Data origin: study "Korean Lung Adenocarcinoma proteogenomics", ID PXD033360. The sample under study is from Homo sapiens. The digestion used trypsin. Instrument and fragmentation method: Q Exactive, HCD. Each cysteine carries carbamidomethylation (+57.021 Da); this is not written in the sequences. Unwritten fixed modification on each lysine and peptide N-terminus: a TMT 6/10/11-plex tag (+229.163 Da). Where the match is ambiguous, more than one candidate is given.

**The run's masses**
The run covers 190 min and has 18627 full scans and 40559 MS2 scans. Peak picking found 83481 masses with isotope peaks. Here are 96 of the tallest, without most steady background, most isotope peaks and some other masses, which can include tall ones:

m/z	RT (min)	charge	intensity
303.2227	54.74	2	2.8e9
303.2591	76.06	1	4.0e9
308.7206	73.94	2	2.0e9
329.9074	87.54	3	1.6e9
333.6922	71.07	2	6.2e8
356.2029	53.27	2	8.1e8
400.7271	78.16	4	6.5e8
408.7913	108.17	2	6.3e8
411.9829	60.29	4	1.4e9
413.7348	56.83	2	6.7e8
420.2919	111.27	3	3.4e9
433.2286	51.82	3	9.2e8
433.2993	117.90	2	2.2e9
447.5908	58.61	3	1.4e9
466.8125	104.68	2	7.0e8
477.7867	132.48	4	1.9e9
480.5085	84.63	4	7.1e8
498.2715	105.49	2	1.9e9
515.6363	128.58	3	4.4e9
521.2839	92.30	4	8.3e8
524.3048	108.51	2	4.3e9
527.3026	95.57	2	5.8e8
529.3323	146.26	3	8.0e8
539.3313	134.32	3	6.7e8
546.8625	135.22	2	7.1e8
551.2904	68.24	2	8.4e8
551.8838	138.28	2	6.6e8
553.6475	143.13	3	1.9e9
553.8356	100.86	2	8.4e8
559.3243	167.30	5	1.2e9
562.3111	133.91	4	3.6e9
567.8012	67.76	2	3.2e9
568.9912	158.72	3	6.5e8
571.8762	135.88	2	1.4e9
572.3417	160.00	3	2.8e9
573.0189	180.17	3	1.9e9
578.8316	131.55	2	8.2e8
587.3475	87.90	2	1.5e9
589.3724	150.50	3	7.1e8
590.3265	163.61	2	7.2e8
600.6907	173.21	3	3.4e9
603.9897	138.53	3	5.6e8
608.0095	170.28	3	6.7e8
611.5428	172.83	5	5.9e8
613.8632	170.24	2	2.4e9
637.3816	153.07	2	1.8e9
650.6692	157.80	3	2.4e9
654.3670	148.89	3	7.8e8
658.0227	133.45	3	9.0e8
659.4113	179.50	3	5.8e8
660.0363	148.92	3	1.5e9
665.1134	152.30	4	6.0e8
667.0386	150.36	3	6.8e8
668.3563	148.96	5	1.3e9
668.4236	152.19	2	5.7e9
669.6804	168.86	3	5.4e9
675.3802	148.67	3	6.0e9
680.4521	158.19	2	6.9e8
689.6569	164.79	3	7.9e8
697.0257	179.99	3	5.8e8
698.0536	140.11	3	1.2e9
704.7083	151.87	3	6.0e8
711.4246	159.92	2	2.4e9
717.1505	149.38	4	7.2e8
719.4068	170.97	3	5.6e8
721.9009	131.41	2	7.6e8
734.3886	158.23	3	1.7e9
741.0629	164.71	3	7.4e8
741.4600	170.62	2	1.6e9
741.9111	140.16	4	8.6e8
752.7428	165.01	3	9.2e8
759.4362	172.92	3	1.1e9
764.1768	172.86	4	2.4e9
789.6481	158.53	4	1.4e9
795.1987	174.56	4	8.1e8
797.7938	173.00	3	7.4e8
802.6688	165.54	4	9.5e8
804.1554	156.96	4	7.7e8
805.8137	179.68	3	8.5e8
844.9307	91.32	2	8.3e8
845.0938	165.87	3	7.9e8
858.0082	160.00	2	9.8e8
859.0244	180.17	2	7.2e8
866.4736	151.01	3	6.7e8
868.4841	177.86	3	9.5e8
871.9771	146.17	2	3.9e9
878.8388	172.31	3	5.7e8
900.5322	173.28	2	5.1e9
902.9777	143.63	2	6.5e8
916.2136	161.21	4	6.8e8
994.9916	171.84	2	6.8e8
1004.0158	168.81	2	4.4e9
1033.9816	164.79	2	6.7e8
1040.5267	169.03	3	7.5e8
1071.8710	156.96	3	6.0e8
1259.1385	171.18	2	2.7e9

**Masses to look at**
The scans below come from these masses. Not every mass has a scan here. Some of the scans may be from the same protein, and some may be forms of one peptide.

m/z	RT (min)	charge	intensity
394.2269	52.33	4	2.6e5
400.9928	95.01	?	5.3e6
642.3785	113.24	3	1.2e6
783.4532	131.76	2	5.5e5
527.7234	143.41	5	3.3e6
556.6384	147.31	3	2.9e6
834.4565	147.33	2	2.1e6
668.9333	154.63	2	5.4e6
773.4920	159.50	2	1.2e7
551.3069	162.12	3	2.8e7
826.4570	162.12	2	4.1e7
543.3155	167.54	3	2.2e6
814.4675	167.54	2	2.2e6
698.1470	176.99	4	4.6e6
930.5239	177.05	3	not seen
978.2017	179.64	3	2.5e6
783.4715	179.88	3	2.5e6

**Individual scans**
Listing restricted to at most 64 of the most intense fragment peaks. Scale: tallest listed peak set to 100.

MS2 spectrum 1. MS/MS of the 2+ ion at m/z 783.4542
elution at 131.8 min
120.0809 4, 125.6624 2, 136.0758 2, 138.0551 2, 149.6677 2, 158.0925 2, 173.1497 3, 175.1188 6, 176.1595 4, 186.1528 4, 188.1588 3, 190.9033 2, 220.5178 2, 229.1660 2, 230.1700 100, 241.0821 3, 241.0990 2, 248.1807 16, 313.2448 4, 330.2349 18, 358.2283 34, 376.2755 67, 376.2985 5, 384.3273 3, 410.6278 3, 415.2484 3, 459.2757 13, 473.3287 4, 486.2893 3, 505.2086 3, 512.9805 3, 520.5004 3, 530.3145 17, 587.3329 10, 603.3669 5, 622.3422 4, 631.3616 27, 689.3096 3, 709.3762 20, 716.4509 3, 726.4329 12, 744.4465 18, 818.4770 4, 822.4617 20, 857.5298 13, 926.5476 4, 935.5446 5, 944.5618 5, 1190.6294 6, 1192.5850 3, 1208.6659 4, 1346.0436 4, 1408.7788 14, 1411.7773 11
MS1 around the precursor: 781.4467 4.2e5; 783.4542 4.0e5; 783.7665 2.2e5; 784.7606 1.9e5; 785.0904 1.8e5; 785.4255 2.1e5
Peptide: QTATILSMDK
Probability correct: 99%
From: GTP-binding protein 1 (GTPBP1, O00178)
Peak assignments: 376.2755 -> y1 | 622.3422 -> y3 | 709.3762 -> y4 | 822.4617 -> y5 | 935.5446 -> y6 | 1208.6659 -> y9 | 358.2283 -> b1 | 459.2757 -> b2 | 530.3145 -> b3 | 631.3616 -> b4 | 744.4465 -> b5 | 857.5298 -> b6 | 944.5618 -> b7 | 1190.6294 -> b9 | 726.4329 -> b5-H2O | 926.5476 -> b7-H2O | 330.2349 -> a1 | 603.3669 -> a4 | 716.4509 -> a5 | 230.1700 -> whole tag

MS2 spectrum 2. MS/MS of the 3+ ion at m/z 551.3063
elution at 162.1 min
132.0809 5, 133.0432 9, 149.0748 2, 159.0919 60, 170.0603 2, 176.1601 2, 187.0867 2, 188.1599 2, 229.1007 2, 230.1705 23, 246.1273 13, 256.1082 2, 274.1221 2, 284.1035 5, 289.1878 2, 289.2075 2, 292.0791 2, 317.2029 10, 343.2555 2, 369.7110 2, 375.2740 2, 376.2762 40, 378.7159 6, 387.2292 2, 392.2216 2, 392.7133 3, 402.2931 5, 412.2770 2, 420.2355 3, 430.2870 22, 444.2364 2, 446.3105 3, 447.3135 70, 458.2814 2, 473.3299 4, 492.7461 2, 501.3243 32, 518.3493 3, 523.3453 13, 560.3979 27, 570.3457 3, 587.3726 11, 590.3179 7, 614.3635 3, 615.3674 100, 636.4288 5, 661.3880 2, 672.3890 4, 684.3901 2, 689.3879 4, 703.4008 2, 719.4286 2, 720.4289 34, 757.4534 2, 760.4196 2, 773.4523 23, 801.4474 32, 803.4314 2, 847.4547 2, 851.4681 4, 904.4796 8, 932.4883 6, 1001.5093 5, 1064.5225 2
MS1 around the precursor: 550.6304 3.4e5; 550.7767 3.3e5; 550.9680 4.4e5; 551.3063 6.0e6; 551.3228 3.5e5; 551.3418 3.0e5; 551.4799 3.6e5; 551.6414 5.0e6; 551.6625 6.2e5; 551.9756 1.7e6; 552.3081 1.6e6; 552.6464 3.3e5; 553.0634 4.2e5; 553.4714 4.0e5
Peptide: SLANWMCLAK
Probability correct: 99%
From: Lysozyme C (LYZ, P61626)
Peak assignments: 376.2762 -> y1 | 447.3135 -> y2 | 560.3979 -> y3 | 720.4289 -> y4 | 851.4681 -> y5 | 317.2029 -> b1 | 430.2870 -> b2 | 501.3243 -> b3 | 615.3674 -> b4 | 801.4474 -> b5 | 932.4883 -> b6 | 703.4008 -> y4-NH3 | 412.2770 -> b2-H2O | 289.2075 -> a1 | 402.2931 -> a2 | 473.3299 -> a3 | 587.3726 -> a4 | 773.4523 -> a5 | 246.1273 -> CL-CO internal | 274.1221 -> CL internal | 292.0791 -> MC internal | 133.0432 -> imm C(cam) | 159.0919 -> imm W | 230.1705 -> whole tag

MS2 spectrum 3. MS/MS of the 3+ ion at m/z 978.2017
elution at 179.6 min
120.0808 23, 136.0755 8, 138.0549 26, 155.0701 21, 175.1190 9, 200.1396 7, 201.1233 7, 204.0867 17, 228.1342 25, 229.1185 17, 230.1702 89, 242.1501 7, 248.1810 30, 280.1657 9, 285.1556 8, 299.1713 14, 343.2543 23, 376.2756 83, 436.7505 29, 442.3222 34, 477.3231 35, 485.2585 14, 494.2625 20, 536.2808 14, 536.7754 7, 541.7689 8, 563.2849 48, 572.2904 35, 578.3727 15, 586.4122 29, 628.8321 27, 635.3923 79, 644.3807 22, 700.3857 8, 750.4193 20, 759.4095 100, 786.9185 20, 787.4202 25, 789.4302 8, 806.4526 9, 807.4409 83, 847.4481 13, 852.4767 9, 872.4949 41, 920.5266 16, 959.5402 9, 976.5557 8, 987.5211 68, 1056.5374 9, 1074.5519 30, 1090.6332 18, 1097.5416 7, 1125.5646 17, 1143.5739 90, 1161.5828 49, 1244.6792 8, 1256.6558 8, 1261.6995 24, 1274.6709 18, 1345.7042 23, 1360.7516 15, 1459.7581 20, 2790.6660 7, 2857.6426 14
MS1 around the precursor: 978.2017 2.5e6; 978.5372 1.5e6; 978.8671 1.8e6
Peptide: LVSDDLDSSLANLVGNLGIGN(+0.98)GTTK
Probability correct: 99%
From: Phosphatidylinositol-binding clathrin assembly protein (PICALM, Q13492)
Peak assignments: 376.2756 -> y1 | 477.3231 -> y2 | 578.3727 -> y3 | 635.3923 -> y4 | 750.4193 -> y5 | 807.4409 -> y6 | 920.5266 -> y7 | 1090.6332 -> y9 | 1261.6995 -> y11 | 1360.7516 -> y12 | 343.2543 -> b1 | 442.3222 -> b2 | 644.3807 -> b4 | 759.4095 -> b5 | 872.4949 -> b6 | 987.5211 -> b7 | 1074.5519 -> b8 | 1161.5828 -> b9 | 1274.6709 -> b10 | 1345.7042 -> b11 | 1459.7581 -> b12 | 789.4302 -> y6-H2O | 959.5402 -> y8-H2O | 1244.6792 -> y11-NH3 | 1056.5374 -> b8-H2O | 1143.5739 -> b9-H2O | 1256.6558 -> b10-H2O | 200.1396 -> NL-CO internal | 201.1233 -> SL internal | 228.1342 -> NL internal | 229.1185 -> DL internal | 285.1556 -> GNL internal | 299.1713 -> LAN internal | 230.1702 -> whole tag

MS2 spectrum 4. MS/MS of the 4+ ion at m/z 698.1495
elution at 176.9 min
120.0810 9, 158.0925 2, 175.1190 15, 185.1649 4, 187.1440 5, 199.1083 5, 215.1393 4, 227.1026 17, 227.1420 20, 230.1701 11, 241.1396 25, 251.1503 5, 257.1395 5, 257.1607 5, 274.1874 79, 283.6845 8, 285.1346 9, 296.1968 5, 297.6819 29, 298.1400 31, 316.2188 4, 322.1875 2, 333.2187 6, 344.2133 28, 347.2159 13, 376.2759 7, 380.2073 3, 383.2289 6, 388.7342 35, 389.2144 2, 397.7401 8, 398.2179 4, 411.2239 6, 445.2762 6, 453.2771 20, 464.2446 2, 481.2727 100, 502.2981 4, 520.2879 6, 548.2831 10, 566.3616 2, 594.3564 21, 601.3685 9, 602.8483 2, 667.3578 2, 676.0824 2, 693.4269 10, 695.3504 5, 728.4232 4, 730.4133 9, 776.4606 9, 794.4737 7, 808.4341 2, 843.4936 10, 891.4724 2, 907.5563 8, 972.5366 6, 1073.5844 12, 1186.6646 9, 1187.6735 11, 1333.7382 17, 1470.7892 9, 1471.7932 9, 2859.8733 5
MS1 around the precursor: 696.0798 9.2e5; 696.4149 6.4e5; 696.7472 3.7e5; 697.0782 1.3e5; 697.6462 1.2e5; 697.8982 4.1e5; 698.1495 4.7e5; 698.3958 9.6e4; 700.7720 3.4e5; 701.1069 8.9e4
Peptide: NHLVTLPEAIHFLTEIEVLDVR selected as M+2
Probability correct: 99%
From: Protein flightless-1 homolog (FLII, Q13045)
Peak assignments: 175.1190 -> y1 | 274.1874 -> y2 | 389.2144 -> y3 | 502.2981 -> y4 | 601.3685 -> y5 | 730.4133 -> y6 | 843.4936 -> y7 | 972.5366 -> y8 | 1073.5844 -> y9 | 1186.6646 -> y10 | 1333.7382 -> y11 | 1470.7892 -> y12 | 344.2133 -> b1 | 481.2727 -> b2 | 241.1396 -> b2^2 | 594.3564 -> b3 | 297.6819 -> b3^2 | 693.4269 -> b4 | 347.2159 -> b4^2 | 794.4737 -> b5 | 397.7401 -> b5^2 | 907.5563 -> b6 | 602.8483 -> b9^2 | 158.0925 -> y1-NH3 | 257.1607 -> y2-NH3 | 464.2446 -> b2-NH3 | 776.4606 -> b5-H2O | 388.7342 -> b5-H2O^2 | 445.2762 -> b6-H2O^2 | 1187.6735 -> b9-NH3 | 316.2188 -> a1 | 453.2771 -> a2 | 566.3616 -> a3 | 187.1440 -> TL-CO internal | 199.1083 -> PE-CO internal | 215.1393 -> TL internal | 227.1026 -> PE internal | 251.1503 -> HL internal | 257.1395 -> HF-CO internal | 285.1346 -> HF internal | 298.1400 -> PEA internal | 322.1875 -> AIH internal | 398.2179 -> IHF internal | 411.2239 -> LPEA internal | 548.2831 -> PEAIH internal | 695.3504 -> PEAIHF internal | 120.0810 -> imm F | 230.1701 -> whole tag | 1471.7932 -> y12+i

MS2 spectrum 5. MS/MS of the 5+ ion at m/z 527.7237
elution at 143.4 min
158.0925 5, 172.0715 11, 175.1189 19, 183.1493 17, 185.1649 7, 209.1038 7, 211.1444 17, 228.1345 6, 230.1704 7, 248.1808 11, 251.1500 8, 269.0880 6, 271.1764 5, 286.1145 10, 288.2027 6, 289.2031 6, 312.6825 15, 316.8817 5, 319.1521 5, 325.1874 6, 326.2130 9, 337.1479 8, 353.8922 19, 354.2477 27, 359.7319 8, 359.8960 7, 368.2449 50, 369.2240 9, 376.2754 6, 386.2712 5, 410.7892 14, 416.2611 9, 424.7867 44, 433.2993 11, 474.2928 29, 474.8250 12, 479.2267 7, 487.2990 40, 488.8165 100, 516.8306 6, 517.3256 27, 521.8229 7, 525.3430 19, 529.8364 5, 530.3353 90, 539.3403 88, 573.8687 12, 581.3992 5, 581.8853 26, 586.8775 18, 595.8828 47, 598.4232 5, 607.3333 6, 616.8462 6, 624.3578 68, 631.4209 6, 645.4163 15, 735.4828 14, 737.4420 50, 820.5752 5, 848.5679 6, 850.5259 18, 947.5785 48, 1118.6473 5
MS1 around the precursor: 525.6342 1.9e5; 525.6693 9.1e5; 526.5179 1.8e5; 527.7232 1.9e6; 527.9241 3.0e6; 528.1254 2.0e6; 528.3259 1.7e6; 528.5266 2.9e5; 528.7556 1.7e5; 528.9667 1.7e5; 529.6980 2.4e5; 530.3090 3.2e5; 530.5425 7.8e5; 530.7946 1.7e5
Peptide: RLVHLQTLVLNGNPLLHAQLR
Probability correct: 99%
From: Protein flightless-1 homolog (FLII, Q13045)
Peak assignments: 175.1189 -> y1 | 288.2027 -> y2 | 416.2611 -> y3 | 487.2990 -> y4 | 624.3578 -> y5 | 312.6825 -> y5^2 | 737.4420 -> y6 | 369.2240 -> y6^2 | 850.5259 -> y7 | 947.5785 -> y8 | 474.2928 -> y8^2 | 1118.6473 -> y10 | 616.8462 -> y11^2 | 386.2712 -> b1 | 598.4232 -> b3 | 735.4828 -> b4 | 368.2449 -> b4^2 | 848.5679 -> b5 | 424.7867 -> b5^2 | 488.8165 -> b6^2 | 326.2130 -> b6^3 | 539.3403 -> b7^2 | 359.8960 -> b7^3 | 595.8828 -> b8^2 | 645.4163 -> b9^2 | 158.0925 -> y1-NH3 | 271.1764 -> y2-NH3 | 607.3333 -> y5-NH3 | 581.3992 -> b3-NH3 | 359.7319 -> b4-NH3^2 | 530.3353 -> b7-H2O^2 | 586.8775 -> b8-H2O^2 | 820.5752 -> a5 | 172.0715 -> NG internal | 183.1493 -> PL-CO internal | 209.1038 -> HA internal | 211.1444 -> PL internal | 228.1345 -> LN internal | 251.1500 -> HL internal | 286.1145 -> NGN internal | 325.1874 -> NPL internal | 230.1704 -> whole tag

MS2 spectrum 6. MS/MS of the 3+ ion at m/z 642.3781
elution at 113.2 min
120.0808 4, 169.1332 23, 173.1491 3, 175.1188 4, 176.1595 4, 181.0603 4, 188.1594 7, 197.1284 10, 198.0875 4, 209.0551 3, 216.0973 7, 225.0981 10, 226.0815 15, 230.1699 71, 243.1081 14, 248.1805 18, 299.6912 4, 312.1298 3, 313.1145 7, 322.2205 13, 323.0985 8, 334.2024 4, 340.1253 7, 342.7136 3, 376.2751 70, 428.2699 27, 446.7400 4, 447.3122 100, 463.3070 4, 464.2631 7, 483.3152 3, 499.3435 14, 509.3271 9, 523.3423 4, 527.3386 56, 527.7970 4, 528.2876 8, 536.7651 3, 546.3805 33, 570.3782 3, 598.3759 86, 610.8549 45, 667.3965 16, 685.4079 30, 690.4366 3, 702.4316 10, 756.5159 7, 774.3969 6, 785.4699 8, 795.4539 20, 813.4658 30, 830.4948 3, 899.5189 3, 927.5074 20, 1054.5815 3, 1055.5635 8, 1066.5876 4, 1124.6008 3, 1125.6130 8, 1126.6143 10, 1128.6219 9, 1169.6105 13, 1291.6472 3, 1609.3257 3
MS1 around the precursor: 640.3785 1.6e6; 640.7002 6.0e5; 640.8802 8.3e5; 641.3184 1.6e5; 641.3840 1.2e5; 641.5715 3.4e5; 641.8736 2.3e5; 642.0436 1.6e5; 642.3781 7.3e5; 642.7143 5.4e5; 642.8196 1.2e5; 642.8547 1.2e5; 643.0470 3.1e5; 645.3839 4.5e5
Peptide: PTVASQNQNLPVAK
Probability correct: 99%
From: Phosphatidylinositol-binding clathrin assembly protein (PICALM, Q13492)
Peak assignments: 376.2751 -> y1 | 447.3122 -> y2 | 546.3805 -> y3 | 322.2205 -> y4^2 | 756.5159 -> y5 | 428.2699 -> b2 | 527.3386 -> b3 | 598.3759 -> b4 | 685.4079 -> b5 | 813.4658 -> b6 | 927.5074 -> b7 | 1055.5635 -> b8 | 1169.6105 -> b9 | 509.3271 -> b3-H2O | 667.3965 -> b5-H2O | 795.4539 -> b6-H2O | 499.3435 -> a3 | 570.3782 -> a4 | 785.4699 -> a6 | 899.5189 -> a7 | 169.1332 -> PV-CO internal | 197.1284 -> PV internal | 198.0875 -> SQ-H2O internal | 216.0973 -> SQ internal | 243.1081 -> QN internal | 230.1699 -> whole tag

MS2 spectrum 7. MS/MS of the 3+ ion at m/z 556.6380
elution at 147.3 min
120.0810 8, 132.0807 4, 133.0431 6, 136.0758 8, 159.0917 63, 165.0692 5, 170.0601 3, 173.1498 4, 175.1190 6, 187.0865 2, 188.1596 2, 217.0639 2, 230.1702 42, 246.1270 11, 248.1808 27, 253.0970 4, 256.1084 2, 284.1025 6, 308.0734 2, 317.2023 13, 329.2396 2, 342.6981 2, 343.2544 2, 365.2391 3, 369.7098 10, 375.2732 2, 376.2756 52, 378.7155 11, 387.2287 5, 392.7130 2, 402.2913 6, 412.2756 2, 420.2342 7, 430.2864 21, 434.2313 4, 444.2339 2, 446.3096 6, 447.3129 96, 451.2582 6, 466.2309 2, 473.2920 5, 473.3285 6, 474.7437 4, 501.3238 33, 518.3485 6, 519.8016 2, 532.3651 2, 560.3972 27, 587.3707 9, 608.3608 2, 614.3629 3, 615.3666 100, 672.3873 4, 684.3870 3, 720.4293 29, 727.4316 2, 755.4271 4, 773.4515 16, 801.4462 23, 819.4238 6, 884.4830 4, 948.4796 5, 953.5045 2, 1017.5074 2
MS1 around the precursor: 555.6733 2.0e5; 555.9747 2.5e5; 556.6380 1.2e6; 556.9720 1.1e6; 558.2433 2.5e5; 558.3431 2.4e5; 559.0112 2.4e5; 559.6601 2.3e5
Relative to scan 2, this peptide measures about 16.00 Da heavier. Shared peaks include scan 2's b2, b3, b4, b5, y1, y2, y3 and y4. Shifted by that mass: that scan's b6 to 948.4796.
Peptide: SLANWM(+15.99)CLAK
Probability correct: 99%
From: Lysozyme C (LYZ, P61626)
Peak assignments: 376.2756 -> y1 | 447.3129 -> y2 | 560.3972 -> y3 | 720.4293 -> y4 | 434.2313 -> y5^2 | 317.2023 -> b1 | 430.2864 -> b2 | 501.3238 -> b3 | 615.3666 -> b4 | 801.4462 -> b5 | 948.4796 -> b6 | 412.2756 -> b2-H2O | 884.4830 -> b6-CH4SO | 402.2913 -> a2 | 473.3285 -> a3 | 587.3707 -> a4 | 773.4515 -> a5 | 308.0734 -> M(+15.99)C internal | 133.0431 -> imm C(cam) | 159.0917 -> imm W | 230.1702 -> whole tag

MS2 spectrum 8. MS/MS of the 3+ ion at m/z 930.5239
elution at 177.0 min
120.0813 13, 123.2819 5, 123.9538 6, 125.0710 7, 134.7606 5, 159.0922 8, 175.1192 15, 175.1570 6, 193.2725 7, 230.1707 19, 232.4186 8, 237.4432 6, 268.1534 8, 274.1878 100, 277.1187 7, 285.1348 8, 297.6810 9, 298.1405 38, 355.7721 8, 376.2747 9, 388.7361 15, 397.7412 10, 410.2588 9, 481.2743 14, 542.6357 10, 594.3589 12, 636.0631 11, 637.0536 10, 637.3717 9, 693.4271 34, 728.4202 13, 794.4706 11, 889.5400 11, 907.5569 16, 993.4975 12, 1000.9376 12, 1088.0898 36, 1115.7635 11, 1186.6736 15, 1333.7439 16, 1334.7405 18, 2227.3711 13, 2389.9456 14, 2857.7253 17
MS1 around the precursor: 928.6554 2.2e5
Peptide: NHLVTLPEAIHFLTEIEVLDVR selected as M+2
Probability correct: 90%
From: Protein flightless-1 homolog (FLII, Q13045)
Peak assignments: 175.1192 -> y1 | 274.1878 -> y2 | 1186.6736 -> y10 | 1333.7439 -> y11 | 481.2743 -> b2 | 594.3589 -> b3 | 297.6810 -> b3^2 | 693.4271 -> b4 | 794.4706 -> b5 | 397.7412 -> b5^2 | 907.5569 -> b6 | 388.7361 -> b5-H2O^2 | 889.5400 -> b6-H2O | 285.1348 -> HF internal | 298.1405 -> PEA internal | 120.0813 -> imm F | 230.1707 -> whole tag | 1334.7405 -> y11+i

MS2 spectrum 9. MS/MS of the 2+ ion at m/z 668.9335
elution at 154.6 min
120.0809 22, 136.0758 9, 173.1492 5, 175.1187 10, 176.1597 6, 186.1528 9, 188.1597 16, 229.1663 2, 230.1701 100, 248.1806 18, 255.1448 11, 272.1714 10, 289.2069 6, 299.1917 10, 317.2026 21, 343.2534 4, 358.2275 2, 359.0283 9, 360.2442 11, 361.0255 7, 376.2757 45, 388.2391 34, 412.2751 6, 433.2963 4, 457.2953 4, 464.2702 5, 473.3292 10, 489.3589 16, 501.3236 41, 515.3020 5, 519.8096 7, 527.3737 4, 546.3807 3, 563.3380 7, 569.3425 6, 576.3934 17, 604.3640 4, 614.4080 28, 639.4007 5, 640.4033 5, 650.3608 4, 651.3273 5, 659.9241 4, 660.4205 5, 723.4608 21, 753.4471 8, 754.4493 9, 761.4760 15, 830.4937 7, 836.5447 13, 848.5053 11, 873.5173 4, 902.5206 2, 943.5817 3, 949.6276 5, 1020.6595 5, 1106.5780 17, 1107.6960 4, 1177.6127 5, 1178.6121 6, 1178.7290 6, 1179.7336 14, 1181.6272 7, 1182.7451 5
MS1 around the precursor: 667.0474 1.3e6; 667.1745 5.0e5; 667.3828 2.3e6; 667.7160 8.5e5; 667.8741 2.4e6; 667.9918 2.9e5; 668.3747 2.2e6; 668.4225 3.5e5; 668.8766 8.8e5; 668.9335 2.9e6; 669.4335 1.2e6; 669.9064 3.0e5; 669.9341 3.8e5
Peptide: SAIIFSIK
Probability correct: 90%
Peak assignments: 376.2757 -> y1 | 489.3589 -> y2 | 576.3934 -> y3 | 723.4608 -> y4 | 836.5447 -> y5 | 949.6276 -> y6 | 1020.6595 -> y7 | 317.2026 -> b1 | 388.2391 -> b2 | 501.3236 -> b3 | 614.4080 -> b4 | 761.4760 -> b5 | 848.5053 -> b6 | 830.4937 -> b6-H2O | 943.5817 -> b7-H2O | 289.2069 -> a1 | 360.2442 -> a2 | 473.3292 -> a3 | 659.9241 -> p-H2O^2 | 660.4205 -> p-NH3^2 | 120.0809 -> imm F | 230.1701 -> whole tag

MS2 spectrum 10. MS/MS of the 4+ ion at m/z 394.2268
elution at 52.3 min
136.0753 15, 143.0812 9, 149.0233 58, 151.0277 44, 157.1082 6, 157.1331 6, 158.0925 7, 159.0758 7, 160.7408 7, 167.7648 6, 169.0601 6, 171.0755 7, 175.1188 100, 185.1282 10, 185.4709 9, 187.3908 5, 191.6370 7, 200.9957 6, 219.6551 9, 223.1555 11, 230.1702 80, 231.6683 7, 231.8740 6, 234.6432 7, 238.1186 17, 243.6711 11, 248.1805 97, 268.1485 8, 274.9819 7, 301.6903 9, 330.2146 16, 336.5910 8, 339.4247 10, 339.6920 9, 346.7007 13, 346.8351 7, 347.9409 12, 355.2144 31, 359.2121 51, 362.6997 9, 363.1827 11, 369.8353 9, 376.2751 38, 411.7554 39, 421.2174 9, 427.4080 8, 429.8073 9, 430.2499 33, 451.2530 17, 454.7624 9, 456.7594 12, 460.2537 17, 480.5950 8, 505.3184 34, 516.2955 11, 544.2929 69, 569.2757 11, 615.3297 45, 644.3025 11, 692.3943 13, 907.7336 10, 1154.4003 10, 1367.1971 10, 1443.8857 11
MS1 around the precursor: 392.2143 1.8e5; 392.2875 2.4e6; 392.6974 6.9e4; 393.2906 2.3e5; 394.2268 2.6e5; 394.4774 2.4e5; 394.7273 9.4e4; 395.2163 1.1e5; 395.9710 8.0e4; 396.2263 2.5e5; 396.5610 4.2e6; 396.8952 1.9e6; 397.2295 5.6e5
Peptide: EANAHLAAVHRR
Probability correct: 99%
From: Vimentin-type intermediate filament-associated coiled-coil protein (VMAC, Q2NL98)
Peak assignments: 175.1188 -> y1 | 234.6432 -> y3^2 | 355.2144 -> y6^2 | 411.7554 -> y7^2 | 359.2121 -> b1 | 430.2499 -> b2 | 544.2929 -> b3 | 615.3297 -> b4 | 157.1082 -> y1-H2O | 158.0925 -> y1-NH3 | 451.2530 -> y3-NH3 | 692.3943 -> y6-NH3 | 346.7007 -> y6-NH3^2 | 516.2955 -> a3 | 230.1702 -> whole tag

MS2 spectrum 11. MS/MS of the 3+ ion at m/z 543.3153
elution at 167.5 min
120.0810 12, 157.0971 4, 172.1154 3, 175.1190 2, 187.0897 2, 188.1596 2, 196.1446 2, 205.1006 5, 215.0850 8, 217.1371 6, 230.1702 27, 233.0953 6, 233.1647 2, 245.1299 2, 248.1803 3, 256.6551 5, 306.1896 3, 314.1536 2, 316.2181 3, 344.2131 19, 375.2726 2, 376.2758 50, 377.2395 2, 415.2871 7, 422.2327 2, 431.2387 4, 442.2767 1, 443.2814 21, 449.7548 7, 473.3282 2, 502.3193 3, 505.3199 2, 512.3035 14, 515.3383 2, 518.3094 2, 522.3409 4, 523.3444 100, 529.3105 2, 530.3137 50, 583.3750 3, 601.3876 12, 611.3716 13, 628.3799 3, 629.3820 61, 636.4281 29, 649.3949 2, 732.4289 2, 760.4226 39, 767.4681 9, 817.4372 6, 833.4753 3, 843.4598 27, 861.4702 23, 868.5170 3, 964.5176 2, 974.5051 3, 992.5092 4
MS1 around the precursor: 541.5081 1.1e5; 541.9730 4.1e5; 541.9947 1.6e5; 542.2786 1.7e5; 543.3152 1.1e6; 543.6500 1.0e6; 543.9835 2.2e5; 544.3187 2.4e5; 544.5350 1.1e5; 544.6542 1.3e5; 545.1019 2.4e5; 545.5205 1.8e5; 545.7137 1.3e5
Peptide: NVSVMTMIFK
Probability correct: 99%
From: Translation initiation factor eIF2B subunit epsilon (EIF2B5, Q13144)
Peak assignments: 376.2758 -> y1 | 523.3444 -> y2 | 636.4281 -> y3 | 767.4681 -> y4 | 868.5170 -> y5 | 344.2131 -> b1 | 443.2814 -> b2 | 530.3137 -> b3 | 629.3820 -> b4 | 760.4226 -> b5 | 861.4702 -> b6 | 992.5092 -> b7 | 512.3035 -> b3-H2O | 611.3716 -> b4-H2O | 843.4598 -> b6-H2O | 974.5051 -> b7-H2O | 316.2181 -> a1 | 415.2871 -> a2 | 502.3193 -> a3 | 601.3876 -> a4 | 732.4289 -> a5 | 833.4753 -> a6 | 964.5176 -> a7 | 205.1006 -> MT-CO internal | 215.0850 -> MT-H2O internal | 217.1371 -> MI-CO internal | 233.0953 -> MT internal | 245.1299 -> MI internal | 120.0810 -> imm F | 230.1702 -> whole tag

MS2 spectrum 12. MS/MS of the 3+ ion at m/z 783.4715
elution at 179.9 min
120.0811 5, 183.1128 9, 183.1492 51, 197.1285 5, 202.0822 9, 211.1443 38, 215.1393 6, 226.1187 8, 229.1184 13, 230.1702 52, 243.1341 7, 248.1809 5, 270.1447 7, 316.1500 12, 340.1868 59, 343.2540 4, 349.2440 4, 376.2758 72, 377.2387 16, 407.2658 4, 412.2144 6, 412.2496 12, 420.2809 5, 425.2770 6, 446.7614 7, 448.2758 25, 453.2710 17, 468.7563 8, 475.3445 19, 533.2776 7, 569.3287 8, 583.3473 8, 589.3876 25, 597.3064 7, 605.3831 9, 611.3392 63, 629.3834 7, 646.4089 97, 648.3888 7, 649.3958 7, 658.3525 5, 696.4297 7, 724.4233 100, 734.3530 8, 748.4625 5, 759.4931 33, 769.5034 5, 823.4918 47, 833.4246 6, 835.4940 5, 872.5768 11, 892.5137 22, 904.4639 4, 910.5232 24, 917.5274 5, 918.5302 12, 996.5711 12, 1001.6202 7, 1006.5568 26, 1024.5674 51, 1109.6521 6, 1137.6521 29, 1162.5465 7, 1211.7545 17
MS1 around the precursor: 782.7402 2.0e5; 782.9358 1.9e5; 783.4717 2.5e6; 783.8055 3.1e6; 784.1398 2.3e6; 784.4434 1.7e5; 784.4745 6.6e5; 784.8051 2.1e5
Peptide: FAYLVSNIPIELLGNVK
Probability correct: 99%
From: Cytochrome P450 7B1 (CYP7B1, O75881)
Peak assignments: 376.2758 -> y1 | 475.3445 -> y2 | 589.3876 -> y3 | 646.4089 -> y4 | 759.4931 -> y5 | 872.5768 -> y6 | 1001.6202 -> y7 | 1211.7545 -> y9 | 377.2387 -> b1 | 448.2758 -> b2 | 611.3392 -> b3 | 724.4233 -> b4 | 823.4918 -> b5 | 910.5232 -> b6 | 1024.5674 -> b7 | 1137.6521 -> b8 | 629.3834 -> y4-NH3 | 892.5137 -> b6-H2O | 1006.5568 -> b7-H2O | 349.2440 -> a1 | 420.2809 -> a2 | 583.3473 -> a3 | 696.4297 -> a4 | 996.5711 -> a7 | 1109.6521 -> a8 | 183.1492 -> IP-CO internal | 202.0822 -> SN internal | 211.1443 -> IP internal | 215.1393 -> IE-CO internal | 243.1341 -> IE internal | 340.1868 -> PIE internal | 453.2710 -> IPIE internal | 120.0811 -> imm F | 230.1702 -> whole tag

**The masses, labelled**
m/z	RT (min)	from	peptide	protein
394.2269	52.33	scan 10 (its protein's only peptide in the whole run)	EANAHLAAVHRR	VMAC (rests on one peptide)
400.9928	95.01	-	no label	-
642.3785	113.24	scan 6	PTVASQNQNLPVAK	PICALM
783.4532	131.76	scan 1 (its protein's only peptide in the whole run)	QTATILSMDK	GTPBP1 (rests on one peptide)
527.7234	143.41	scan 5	RLVHLQTLVLNGNPLLHAQLR	FLII
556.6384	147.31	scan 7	SLANWM(+15.99)CLAK	LYZ
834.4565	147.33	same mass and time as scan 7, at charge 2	SLANWM(+15.99)CLAK	LYZ
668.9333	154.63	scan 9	SAIIFSIK	-
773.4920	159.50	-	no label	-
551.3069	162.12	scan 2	SLANWMCLAK	LYZ
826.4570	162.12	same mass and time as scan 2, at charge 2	SLANWMCLAK	LYZ
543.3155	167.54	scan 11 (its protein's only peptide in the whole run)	NVSVMTMIFK	EIF2B5 (rests on one peptide)
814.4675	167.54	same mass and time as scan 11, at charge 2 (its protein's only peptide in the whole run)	NVSVMTMIFK	EIF2B5 (rests on one peptide)
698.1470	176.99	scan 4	NHLVTLPEAIHFLTEIEVLDVR selected as M+2	FLII
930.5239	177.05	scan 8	NHLVTLPEAIHFLTEIEVLDVR selected as M+2	FLII
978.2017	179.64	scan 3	LVSDDLDSSLANLVGNLGIGN(+0.98)GTTK	PICALM
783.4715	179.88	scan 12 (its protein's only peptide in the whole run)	FAYLVSNIPIELLGNVK	CYP7B1 (rests on one peptide)

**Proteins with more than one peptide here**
- Scans 3 and 6: 2 peptides of Phosphatidylinositol-binding clathrin assembly protein (PICALM, Q13492). These scans cover residues 516-529 and 535-559 of its 652 residues.
- Scans 4, 5 and 8: 2 peptides of Protein flightless-1 homolog (FLII, Q13045). These scans cover residues 172-192 and 350-371 of its 1269 residues.